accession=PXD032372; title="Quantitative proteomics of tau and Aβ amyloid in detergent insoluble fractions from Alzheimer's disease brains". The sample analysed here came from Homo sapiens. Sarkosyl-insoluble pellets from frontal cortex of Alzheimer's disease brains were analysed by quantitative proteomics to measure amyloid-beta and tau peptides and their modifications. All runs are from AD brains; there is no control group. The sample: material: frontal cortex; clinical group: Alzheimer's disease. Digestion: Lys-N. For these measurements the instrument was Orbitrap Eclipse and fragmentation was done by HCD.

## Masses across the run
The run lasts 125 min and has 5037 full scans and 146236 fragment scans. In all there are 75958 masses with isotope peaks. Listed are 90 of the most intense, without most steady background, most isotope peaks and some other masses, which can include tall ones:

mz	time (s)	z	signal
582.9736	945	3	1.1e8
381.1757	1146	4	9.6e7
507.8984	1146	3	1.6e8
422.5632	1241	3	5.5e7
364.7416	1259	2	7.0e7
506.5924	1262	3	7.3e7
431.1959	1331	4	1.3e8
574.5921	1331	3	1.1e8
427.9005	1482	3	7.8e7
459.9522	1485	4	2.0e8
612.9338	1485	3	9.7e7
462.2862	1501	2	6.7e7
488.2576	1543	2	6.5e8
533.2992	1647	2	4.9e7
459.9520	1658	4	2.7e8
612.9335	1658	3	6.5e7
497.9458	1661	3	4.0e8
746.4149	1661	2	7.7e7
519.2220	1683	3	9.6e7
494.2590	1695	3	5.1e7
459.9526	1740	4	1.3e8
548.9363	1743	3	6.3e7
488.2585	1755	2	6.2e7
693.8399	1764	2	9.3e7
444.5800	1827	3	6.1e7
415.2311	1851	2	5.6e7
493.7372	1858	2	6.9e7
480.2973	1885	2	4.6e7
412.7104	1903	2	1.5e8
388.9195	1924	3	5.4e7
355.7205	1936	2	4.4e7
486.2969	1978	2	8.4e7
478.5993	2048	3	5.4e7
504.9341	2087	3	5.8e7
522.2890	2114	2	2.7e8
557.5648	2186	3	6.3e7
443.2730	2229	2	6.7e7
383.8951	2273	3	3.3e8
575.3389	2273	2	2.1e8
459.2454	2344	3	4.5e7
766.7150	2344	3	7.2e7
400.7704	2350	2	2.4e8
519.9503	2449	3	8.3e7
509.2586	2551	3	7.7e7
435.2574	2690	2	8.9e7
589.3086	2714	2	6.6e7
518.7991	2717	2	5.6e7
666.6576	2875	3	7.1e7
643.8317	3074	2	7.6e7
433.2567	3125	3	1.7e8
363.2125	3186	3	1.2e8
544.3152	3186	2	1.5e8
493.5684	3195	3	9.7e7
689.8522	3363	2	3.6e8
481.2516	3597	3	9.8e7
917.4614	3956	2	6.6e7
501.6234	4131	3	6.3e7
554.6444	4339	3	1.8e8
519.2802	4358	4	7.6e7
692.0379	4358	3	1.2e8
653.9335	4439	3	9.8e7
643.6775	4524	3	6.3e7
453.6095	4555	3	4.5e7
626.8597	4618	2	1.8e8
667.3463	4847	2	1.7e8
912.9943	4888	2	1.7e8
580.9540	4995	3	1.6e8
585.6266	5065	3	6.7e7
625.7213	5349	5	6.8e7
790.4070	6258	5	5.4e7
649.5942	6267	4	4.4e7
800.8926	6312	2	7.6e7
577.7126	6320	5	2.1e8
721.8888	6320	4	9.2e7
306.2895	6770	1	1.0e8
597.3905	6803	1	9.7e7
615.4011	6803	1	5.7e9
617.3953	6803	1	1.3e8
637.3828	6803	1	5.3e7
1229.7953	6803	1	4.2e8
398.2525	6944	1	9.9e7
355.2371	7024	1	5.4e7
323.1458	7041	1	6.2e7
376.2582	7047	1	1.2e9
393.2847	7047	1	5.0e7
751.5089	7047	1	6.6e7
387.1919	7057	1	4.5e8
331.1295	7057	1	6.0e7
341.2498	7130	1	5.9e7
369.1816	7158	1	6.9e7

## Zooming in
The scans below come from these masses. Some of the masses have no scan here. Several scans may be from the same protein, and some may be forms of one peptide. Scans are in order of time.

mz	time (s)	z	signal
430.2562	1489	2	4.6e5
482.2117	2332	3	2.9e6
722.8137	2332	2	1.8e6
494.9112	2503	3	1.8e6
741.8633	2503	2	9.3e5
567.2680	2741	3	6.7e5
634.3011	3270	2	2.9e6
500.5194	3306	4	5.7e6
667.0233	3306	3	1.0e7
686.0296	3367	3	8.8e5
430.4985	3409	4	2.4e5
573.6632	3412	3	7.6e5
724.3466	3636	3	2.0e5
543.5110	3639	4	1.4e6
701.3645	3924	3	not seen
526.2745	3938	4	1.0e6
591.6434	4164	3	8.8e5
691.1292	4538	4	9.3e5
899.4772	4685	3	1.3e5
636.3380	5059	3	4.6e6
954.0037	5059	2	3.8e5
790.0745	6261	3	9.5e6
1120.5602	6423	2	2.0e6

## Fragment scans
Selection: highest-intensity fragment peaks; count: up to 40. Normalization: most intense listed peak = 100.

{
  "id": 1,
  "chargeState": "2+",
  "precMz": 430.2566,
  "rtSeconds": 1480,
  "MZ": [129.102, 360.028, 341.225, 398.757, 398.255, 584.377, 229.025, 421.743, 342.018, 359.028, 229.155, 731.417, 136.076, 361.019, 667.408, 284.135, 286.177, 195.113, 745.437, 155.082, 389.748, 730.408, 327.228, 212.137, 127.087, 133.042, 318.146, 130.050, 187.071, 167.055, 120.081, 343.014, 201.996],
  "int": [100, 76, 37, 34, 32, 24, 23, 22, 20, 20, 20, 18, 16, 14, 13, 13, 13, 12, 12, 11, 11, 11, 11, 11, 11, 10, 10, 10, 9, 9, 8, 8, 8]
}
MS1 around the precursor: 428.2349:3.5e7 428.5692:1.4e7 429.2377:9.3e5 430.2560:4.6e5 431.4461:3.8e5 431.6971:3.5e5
Rank 1: KM(ox)GLKGPL
Reliability: favoured, 70%
Could also be: KM(ox)KNLIP - outside chance, 15%
Peak assignments (top candidate):
y2 229.155
y3 286.177
y6 584.377
y7 731.417
b2-CH4SO 212.137
p-CH4SO++ 398.255
p-NH3++ 421.743

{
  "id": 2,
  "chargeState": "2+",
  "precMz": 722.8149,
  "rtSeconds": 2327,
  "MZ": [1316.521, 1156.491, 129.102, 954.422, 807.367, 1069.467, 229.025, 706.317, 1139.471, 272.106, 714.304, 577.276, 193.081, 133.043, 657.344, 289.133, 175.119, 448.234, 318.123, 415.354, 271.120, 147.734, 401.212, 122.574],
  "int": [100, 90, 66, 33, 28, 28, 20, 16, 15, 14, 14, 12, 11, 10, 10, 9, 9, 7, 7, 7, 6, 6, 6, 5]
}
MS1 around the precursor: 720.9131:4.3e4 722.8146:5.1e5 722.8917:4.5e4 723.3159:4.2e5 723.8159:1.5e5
Rank 1: KC(cam)SDFTEEIC(cam)R
Reliability: secure, 99%
Could also be: none found
Peak assignments:
y1 175.119
y3 448.234
y4 577.276
y5 706.317
y6 807.367
y8 1069.467
y9 1156.491
y10 1316.521
b2 289.133
y2-NH3 318.123
y9-NH3 1139.471
b2-H2O 271.120
b2-NH3 272.106
p-NH3++ 714.304
immonium C(cam) 133.043

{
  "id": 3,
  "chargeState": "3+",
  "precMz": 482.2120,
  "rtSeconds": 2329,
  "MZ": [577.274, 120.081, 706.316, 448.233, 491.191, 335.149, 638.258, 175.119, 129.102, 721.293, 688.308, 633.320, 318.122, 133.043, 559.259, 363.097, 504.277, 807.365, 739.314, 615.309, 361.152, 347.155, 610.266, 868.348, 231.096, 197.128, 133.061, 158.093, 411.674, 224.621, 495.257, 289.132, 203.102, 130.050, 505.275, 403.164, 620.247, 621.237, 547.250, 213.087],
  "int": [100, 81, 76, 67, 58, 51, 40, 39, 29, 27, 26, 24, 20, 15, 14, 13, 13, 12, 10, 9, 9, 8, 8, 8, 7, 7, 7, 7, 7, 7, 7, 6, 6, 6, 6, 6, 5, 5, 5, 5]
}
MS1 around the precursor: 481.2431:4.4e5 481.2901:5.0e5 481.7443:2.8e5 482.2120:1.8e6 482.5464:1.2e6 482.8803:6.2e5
The same neutral mass as scan 2, in a different charge state and at about the same time. The peaks in common include that scan's b2, y1, y3, y4, y5 and y6.
Rank 1: KC(cam)SDFTEEIC(cam)R
Reliability: secure, 99%
Could also be: none found
Peak assignments:
y1 175.119
y2 335.149
y3 448.233
y3++ 224.621
y4 577.274
y5 706.316
y6 807.365
b2 289.132
b4 491.191
b5 638.258
b6 739.314
b7 868.348
y1-NH3 158.093
y2-NH3 318.122
y4-H2O 559.259
y5-H2O 688.308
b5-H2O 620.247
b5-NH3 621.237
b6-H2O 721.293
b6-H2O++ 361.152
a5 610.266
int TE-CO 203.102
int TE-H2O 213.087
int TE 231.096
int C(cam)SD 363.097
int EIC(cam) 403.164
immonium F 120.081
immonium C(cam) 133.043

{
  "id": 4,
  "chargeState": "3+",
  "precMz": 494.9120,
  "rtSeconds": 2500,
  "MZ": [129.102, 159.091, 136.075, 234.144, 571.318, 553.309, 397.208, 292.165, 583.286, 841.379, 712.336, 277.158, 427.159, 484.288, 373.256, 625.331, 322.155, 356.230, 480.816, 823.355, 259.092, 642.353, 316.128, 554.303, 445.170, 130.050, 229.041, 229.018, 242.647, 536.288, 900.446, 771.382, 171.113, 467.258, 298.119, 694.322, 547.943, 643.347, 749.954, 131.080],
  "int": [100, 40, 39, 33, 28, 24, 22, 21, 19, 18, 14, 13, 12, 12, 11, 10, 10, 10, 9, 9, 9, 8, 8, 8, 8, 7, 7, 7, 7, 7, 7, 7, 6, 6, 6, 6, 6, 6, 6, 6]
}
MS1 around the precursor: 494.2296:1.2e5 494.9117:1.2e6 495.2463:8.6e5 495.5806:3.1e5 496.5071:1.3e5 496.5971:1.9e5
Rank 1: KNLQSAEEWYKS
Reliability: secure, 99%
Could also be: none found
Peak assignments:
y2 234.144
y3 397.208
y4 583.286
y5 712.336
y6 841.379
b3 356.230
b4 484.288
b4++ 242.647
b5 571.318
b6 642.353
b8 900.446
y5-H2O 694.322
y6-H2O 823.355
b4-NH3 467.258
b5-H2O 553.309
b5-NH3 554.303
b5-H2O++ 277.158
b6-NH3 625.331
int EE 259.092
int YK 292.165
int EW-H2O 298.119
int EW 316.128
int EEW-H2O 427.159
int EEW 445.170
immonium Y 136.075
immonium W 159.091

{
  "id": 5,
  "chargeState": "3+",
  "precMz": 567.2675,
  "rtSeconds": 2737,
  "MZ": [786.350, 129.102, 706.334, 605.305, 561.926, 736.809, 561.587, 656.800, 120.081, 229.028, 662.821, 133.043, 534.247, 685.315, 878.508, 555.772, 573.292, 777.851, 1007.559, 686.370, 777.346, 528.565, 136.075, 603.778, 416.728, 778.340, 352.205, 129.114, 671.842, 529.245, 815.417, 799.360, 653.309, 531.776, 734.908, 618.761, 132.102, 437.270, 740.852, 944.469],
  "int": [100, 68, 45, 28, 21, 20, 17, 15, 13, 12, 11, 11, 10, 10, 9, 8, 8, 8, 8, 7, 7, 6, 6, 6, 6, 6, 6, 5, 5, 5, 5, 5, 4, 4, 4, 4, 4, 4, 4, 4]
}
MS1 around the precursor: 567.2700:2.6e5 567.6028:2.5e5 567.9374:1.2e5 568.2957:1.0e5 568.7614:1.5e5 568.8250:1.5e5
Rank 1: KC(cam)SDFTEEIC(cam)RRV
Reliability: secure, 99%
Could also be: none found
Peak assignments:
y5++ 352.205
y6++ 416.728
y8++ 531.776
y9++ 605.305
y10++ 662.821
y11++ 706.334
y12++ 786.350
y4-NH3 573.292
y5-NH3 686.370
y6-NH3 815.417
y7-NH3 944.469
y12-H2O++ 777.346
p-NH3+++ 561.587
immonium F 120.081
immonium R 129.114
immonium C(cam) 133.043
p-NH3+++ isotope 561.926
y12-H2O++ isotope 777.851

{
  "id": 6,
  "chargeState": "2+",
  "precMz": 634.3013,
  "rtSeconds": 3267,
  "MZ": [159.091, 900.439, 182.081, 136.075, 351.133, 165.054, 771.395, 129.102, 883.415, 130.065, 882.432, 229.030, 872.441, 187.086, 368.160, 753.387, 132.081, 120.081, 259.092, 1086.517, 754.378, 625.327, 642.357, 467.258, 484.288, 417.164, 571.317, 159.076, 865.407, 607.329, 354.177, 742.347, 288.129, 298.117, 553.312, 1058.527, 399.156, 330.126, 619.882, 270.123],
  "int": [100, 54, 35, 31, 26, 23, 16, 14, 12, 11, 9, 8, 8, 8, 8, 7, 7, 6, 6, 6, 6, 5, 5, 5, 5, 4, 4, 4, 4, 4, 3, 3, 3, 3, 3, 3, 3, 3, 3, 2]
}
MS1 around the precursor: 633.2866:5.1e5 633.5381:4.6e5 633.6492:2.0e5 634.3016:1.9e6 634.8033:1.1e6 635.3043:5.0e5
Against scan 4, the neutral mass is about 215.13 Da lighter. Shared peaks include that scan's b4, b5, b6 and b8. Moved by the same mass: scan 4's y3 to 182.081 (y1 here), y4 to 368.160 (y2 here).
Rank 1: KNLQSAEEWY
Reliability: secure, 99%
Could also be: none found
Peak assignments:
y1 182.081
y2 368.160
b4 484.288
b5 571.317
b6 642.357
b7 771.395
b8 900.439
b9 1086.517
b4-NH3 467.258
b5-H2O 553.312
b6-NH3 625.327
b7-H2O 753.387
b7-NH3 754.378
b8-H2O 882.432
b8-NH3 883.415
a8 872.441
a9 1058.527
int SA 159.076
int EE 259.092
int AEE 330.126
int SAEE 417.164
immonium Y 136.075
immonium W 159.091

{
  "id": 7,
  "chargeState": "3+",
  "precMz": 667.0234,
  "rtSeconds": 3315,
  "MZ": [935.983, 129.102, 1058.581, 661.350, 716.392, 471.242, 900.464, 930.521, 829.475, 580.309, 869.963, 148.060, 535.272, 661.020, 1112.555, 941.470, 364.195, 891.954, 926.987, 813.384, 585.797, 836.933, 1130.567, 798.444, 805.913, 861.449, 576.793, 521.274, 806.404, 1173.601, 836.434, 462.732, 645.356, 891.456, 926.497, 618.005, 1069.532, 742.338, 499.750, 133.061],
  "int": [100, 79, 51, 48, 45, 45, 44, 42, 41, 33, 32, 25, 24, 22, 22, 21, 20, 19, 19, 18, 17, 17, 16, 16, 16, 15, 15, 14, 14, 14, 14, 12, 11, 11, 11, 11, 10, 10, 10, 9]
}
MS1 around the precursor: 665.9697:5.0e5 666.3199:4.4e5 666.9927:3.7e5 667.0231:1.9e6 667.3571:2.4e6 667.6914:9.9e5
Rank 1: KAQQRDVDGATLARLDLE
Reliability: secure, 99%
Could also be: none found
Peak assignments:
y1 148.060
y5 645.356
y6 716.392
y7 829.475
y8 930.521
y10 1058.581
y11 1173.601
y15++ 836.434
y16++ 900.464
y17++ 935.983
b6++ 364.195
b8 941.470
b8++ 471.242
b9++ 499.750
b10 1069.532
b10++ 535.272
b11++ 585.797
b16++ 869.963
b17++ 926.497
y16-H2O++ 891.456
y16-NH3++ 891.954
y17-H2O++ 926.987
b8-NH3++ 462.732
b11-H2O++ 576.793
b16-NH3++ 861.449
p-H2O+++ 661.020
p-NH3+++ 661.350
y15++ isotope 836.933

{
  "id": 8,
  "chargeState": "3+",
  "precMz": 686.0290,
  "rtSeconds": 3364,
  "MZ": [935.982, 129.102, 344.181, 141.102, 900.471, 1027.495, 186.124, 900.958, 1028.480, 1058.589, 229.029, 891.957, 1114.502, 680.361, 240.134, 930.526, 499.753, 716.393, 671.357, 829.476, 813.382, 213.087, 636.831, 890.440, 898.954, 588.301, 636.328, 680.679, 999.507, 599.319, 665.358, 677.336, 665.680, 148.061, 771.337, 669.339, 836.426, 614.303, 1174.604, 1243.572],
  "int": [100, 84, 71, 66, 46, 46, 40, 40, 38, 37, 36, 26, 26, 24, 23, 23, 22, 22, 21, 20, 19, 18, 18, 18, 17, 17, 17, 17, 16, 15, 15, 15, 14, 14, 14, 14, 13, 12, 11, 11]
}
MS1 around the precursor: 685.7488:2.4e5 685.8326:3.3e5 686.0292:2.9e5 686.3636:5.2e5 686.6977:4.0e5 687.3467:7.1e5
Relative to scan 7, this peptide measures about 57.02 Da heavier. The peaks in common include that scan's y1, y6, y7, y8, y10, y15++, y16++ and y17++. Moved by the same mass, divided by the ion's charge: that scan's b8++ to 499.753, b11++ to 614.303.
Rank 1: K(cam)AQQRDVDGATLARLDLE
Reliability: uncertain, 55%
Could also be: (cam)-KAQQRDVDGATLARLDLE - outside chance, 30%
Peak assignments (top candidate):
y1 148.061
y6 716.393
y7 829.476
y8 930.526
y10 1058.589
y12++ 636.831
y15++ 836.426
y16++ 900.471
y17++ 935.982
b8++ 499.753
b11++ 614.303
y16-NH3++ 891.957
b2-NH3 240.134
p-NH3+++ 680.361

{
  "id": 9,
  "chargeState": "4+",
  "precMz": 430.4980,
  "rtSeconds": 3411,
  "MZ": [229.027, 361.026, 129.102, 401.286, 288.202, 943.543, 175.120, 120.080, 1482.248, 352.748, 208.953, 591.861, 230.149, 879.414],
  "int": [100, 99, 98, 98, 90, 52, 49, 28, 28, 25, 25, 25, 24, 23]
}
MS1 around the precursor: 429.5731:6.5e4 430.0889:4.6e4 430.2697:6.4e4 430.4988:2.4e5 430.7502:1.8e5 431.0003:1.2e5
Rank 1: KTPIAAGHPSMNLLLR
Reliability: probable, 90%
Could also be: none found
Peak assignments:
y1 175.120
y2 288.202
y3 401.286
y8 943.543
b2 230.149

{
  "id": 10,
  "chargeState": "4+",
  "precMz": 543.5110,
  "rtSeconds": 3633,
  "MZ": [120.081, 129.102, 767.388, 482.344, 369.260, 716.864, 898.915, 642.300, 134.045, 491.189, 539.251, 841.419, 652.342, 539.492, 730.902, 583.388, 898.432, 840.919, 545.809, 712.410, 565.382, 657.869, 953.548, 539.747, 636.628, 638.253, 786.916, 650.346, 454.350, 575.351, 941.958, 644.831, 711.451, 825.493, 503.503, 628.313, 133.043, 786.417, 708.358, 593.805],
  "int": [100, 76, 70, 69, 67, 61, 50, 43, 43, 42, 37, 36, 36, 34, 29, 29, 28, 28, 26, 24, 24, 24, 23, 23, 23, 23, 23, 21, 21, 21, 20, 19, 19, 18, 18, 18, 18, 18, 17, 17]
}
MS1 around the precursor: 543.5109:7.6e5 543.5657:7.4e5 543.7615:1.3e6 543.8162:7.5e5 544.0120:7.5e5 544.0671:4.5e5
Against scan 5, this peptide measures about 471.23 Da heavier. Moved by the same mass, divided by the ion's charge: that scan's y6++ to 652.342 (y10++ here), y8++ to 767.388 (y12++ here), y9++ to 840.919 (y13++ here), y10++ to 898.432 (y14++ here), y11++ to 941.958 (y15++ here).
Rank 1: KC(cam)SDFTEEIC(cam)RRVKDLD
Reliability: secure, 99%
Could also be: none found
Peak assignments:
y1 134.045
y10++ 652.342
y11++ 716.864
y12++ 767.388
y13++ 840.919
y14++ 898.432
y15++ 941.958
b4 491.189
b5 638.253
b15+++ 642.300
y11-NH3++ 708.358
p-NH3++++ 539.251
immonium F 120.081
immonium C(cam) 133.043
y13++ isotope 841.419

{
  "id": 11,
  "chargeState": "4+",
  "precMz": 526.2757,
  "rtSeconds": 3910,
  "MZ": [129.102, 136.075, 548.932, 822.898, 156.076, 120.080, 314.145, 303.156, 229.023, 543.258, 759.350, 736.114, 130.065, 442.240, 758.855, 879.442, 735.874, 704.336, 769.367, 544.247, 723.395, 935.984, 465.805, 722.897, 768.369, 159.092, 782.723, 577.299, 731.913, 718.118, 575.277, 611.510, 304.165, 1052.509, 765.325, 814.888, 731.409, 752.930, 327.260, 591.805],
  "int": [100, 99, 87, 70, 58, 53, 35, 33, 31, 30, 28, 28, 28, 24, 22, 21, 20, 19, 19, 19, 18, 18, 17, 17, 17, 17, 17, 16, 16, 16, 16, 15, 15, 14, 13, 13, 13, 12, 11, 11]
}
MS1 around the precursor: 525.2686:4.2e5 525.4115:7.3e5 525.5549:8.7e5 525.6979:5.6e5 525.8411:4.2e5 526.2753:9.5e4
Rank 1: KSEMARHLREYQDLLNV
Reliability: uncertain, 60%
Could also be: none found
Peak assignments:
b13++ 822.898
b13+++ 548.932
b14++ 879.442
b15++ 935.984
immonium Y 136.075

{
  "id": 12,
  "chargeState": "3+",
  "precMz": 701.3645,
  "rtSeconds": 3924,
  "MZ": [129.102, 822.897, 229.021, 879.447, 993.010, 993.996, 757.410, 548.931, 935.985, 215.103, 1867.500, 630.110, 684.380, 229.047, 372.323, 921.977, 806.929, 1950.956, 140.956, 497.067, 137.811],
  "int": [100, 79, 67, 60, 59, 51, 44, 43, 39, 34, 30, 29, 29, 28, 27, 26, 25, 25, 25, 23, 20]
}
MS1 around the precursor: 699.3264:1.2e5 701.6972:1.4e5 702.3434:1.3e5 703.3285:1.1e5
Rank 1: KSEMARHLREYQDLLNV
Reliability: probable, 90%
Could also be: none found
Peak assignments:
b13++ 822.897
b14++ 879.447
b15++ 935.985
b16++ 993.010
y2-NH3 215.103

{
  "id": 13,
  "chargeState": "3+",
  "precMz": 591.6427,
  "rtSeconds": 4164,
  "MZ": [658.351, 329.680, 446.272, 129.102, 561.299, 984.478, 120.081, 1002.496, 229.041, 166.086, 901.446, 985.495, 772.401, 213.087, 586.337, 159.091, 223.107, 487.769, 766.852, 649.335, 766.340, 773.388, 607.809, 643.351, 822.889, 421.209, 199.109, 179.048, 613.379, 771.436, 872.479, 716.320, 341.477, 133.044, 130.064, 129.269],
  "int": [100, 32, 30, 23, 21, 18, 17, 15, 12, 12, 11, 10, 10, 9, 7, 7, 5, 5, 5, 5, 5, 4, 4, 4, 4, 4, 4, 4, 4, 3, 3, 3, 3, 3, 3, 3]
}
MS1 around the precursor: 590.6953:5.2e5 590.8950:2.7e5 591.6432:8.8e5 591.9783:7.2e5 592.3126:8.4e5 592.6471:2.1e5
Rank 1: KITGWGEETLPDGRTL
Reliability: secure, 99%
Could also be: none found
Peak assignments:
y4 446.272
y5 561.299
y6 658.351
y6++ 329.680
y7 771.436
y8 872.479
b5 586.337
b6 643.351
b7 772.401
b8 901.446
b9 1002.496
b9-H2O 984.478
int PD 213.087
immonium W 159.091

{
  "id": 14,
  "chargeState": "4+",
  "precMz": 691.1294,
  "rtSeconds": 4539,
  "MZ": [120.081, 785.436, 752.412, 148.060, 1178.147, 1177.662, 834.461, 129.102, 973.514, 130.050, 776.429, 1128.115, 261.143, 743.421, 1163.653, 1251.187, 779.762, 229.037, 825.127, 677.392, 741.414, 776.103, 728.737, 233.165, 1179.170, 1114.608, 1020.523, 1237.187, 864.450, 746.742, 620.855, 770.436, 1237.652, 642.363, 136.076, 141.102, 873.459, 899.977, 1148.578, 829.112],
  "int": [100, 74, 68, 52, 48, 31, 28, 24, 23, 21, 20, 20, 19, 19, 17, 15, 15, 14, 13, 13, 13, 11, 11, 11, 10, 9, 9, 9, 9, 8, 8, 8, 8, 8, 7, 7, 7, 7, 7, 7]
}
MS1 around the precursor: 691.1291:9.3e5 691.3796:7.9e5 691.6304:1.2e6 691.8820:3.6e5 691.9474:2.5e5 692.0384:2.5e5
Rank 1: KIIRTNEKEQLQGLNDRFAVFIE
Reliability: probable, 90%
Could also be: none found
Peak assignments:
y1 148.060
y2 261.143
b10++ 620.855
b11++ 677.392
b12++ 741.414
b18+++ 728.737
b19++ 1128.115
b19+++ 752.412
b20++ 1177.662
b20+++ 785.436
b21++ 1251.187
b21+++ 834.461
y1-H2O 130.050
y7-NH3 864.450
immonium F 120.081

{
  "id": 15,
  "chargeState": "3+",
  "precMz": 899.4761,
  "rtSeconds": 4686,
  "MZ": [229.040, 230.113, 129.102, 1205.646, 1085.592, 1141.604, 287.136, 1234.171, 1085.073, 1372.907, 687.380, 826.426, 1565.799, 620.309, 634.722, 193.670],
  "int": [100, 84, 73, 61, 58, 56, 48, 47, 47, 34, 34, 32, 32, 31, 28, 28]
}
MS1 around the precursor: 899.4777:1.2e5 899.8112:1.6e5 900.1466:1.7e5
Rank 1: KIFDAAKAPIQWEERNVTAIQGPGG
Reliability: uncertain, 60%
Could also be: none found
Peak assignments:
y3 230.113
y4 287.136
b19++ 1085.073
b20++ 1141.604
b21++ 1205.646
b22++ 1234.171

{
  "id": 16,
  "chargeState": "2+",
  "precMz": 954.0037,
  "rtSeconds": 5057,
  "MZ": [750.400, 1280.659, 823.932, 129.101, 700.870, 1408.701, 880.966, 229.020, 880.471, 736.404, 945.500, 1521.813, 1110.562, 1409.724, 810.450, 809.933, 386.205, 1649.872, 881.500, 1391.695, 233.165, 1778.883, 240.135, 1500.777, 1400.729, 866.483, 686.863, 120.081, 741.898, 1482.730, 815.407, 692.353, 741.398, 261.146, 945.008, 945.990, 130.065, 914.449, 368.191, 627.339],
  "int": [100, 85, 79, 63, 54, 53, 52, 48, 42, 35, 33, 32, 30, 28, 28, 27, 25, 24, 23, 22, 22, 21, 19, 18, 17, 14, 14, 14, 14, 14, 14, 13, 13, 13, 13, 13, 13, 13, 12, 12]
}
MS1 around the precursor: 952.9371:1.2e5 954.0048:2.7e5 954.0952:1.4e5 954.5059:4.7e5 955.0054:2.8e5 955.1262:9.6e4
Against scan 14, this peptide measures about 854.50 Da lighter. Shared peaks include that scan's y2. Moved by the same mass, divided by the ion's charge: scan 14's b19++ to 700.870 (b12++ here), b20++ to 750.400 (b13++ here), b21++ to 823.932 (b14++ here).
Rank 1: KEQLQGLNDRFAVFIE
Reliability: secure, 99%
Could also be: none found
Peak assignments:
y2 261.146
y7 881.500
y9 1110.562
y11 1280.659
y12 1408.701
y13 1521.813
y14 1649.872
y15 1778.883
b3 386.205
b5 627.339
b12 1400.729
b12++ 700.870
b13++ 750.400
b14++ 823.932
b15++ 880.471
y12-NH3 1391.695
y15-H2O++ 880.966
b2-H2O 240.135
b3-H2O 368.191
b12-NH3++ 692.353
b13-H2O++ 741.398
b13-NH3++ 741.898
b14-NH3++ 815.407
p-H2O++ 945.008
p-NH3++ 945.500
immonium F 120.081

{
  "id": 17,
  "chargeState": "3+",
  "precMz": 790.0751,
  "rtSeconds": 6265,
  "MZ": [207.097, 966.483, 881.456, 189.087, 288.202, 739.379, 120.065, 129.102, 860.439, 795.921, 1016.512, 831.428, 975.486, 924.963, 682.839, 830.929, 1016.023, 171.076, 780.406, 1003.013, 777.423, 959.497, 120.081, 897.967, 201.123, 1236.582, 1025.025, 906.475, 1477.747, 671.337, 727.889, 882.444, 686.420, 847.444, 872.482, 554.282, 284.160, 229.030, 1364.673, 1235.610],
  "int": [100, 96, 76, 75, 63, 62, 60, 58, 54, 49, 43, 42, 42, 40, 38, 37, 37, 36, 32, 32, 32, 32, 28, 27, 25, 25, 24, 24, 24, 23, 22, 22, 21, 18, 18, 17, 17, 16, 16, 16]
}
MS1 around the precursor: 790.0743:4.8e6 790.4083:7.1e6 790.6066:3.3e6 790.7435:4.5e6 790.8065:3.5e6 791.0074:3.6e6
Rank 1: KKTSQIGESFEEILEETVIST
Reliability: secure, 99%
Could also be: none found
Peak assignments:
y1 120.065
y2 207.097
b2++ 129.102
b6 686.420
b8 872.482
b11 1235.610
b12 1364.673
b12++ 682.839
b13 1477.747
b13++ 739.379
b14++ 795.921
b15++ 860.439
b16++ 924.963
b17++ 975.486
b18++ 1025.025
y2-H2O 189.087
b17-H2O++ 966.483
b18-H2O++ 1016.023
b18-NH3++ 1016.512
int TV 201.123
immonium F 120.081

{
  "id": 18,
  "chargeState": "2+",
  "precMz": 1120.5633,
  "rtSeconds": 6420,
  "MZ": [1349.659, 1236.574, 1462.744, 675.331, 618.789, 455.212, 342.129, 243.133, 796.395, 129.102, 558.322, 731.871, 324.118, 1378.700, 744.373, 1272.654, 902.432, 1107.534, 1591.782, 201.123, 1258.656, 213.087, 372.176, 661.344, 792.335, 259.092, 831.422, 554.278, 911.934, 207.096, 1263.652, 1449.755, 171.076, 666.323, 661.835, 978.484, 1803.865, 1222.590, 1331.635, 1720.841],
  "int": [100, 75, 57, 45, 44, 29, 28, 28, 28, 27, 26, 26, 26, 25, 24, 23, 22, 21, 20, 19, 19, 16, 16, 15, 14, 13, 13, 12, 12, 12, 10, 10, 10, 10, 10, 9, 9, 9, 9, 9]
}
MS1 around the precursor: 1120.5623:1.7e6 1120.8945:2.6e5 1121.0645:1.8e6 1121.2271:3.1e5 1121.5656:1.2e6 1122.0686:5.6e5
Against scan 17, this peptide measures about 128.09 Da lighter. Shared peaks include that scan's y2. Moved by the same mass, divided by the ion's charge: that scan's b6 to 558.322 (b5 here), b11 to 1107.534 (b10 here), b12 to 1236.574 (b11 here), b12++ to 618.789 (b11++ here), b13 to 1349.659 (b12 here).
Rank 1: KTSQIGESFEEILEETVIST
Reliability: secure, 99%
Could also be: none found
Peak assignments:
y2 207.096
b5 558.322
b8 831.422
b9 978.484
b10 1107.534
b10++ 554.278
b11 1236.574
b11++ 618.789
b12 1349.659
b12++ 675.331
b13 1462.744
b13++ 731.871
b14 1591.782
b14++ 796.395
b15 1720.841
b12-H2O 1331.635
b12-H2O++ 666.323
b16-H2O 1803.865
b16-H2O++ 902.432
int TV 201.123
int EI 243.133
int EE 259.092
int EEI 372.176

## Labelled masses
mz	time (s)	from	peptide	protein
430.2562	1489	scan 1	KM(ox)GLKGPL (uncertain)	IDH3A, if the peptide is right
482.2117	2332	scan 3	KC(cam)SDFTEEIC(cam)R	IDH3A
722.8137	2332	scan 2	KC(cam)SDFTEEIC(cam)R	IDH3A
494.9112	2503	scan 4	KNLQSAEEWYKS	INA
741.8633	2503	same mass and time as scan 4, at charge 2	KNLQSAEEWYKS	INA
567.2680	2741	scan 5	KC(cam)SDFTEEIC(cam)RRV	IDH3A
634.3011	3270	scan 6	KNLQSAEEWY	INA
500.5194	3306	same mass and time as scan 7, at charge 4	KAQQRDVDGATLARLDLE	INA
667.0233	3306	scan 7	KAQQRDVDGATLARLDLE	INA
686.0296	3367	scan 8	K(cam)AQQRDVDGATLARLDLE (site uncertain)	INA
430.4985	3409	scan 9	KTPIAAGHPSMNLLLR	IDH3A
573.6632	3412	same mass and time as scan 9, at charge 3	KTPIAAGHPSMNLLLR	IDH3A
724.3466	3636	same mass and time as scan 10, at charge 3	KC(cam)SDFTEEIC(cam)RRVKDLD	IDH3A
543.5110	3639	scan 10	KC(cam)SDFTEEIC(cam)RRVKDLD	IDH3A
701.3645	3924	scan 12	KSEMARHLREYQDLLNV	INA
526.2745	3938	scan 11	KSEMARHLREYQDLLNV (uncertain)	INA, if the peptide is right
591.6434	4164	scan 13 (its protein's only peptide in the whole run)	KITGWGEETLPDGRTL	TINAGL1 (rests on one peptide)
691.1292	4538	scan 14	KIIRTNEKEQLQGLNDRFAVFIE	INA
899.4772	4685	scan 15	KIFDAAKAPIQWEERNVTAIQGPGG (uncertain)	IDH3A, if the peptide is right
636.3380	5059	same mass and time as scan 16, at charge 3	KEQLQGLNDRFAVFIE	INA
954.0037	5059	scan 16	KEQLQGLNDRFAVFIE	INA
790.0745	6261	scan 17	KKTSQIGESFEEILEETVIST	INA
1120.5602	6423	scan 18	KTSQIGESFEEILEETVIST	INA

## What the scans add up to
- Scans 2, 3, 5, 9 and 10: 4 peptides of Isocitrate dehydrogenase [NAD] subunit alpha, mitochondrial (IDH3A, P50213). These scans cover residues 100-115 and 350-366 of its 366 residues. Scans 1 and 15 may belong here too.
- Scans 4, 6, 7, 8, 12, 14, 16, 17 and 18: 8 peptides of Alpha-internexin (INA, Q16352). These scans cover residues 88-110, 197-214, 278-289, 369-385 and 461-481 of its 499 residues. Scan 11 may belong here too.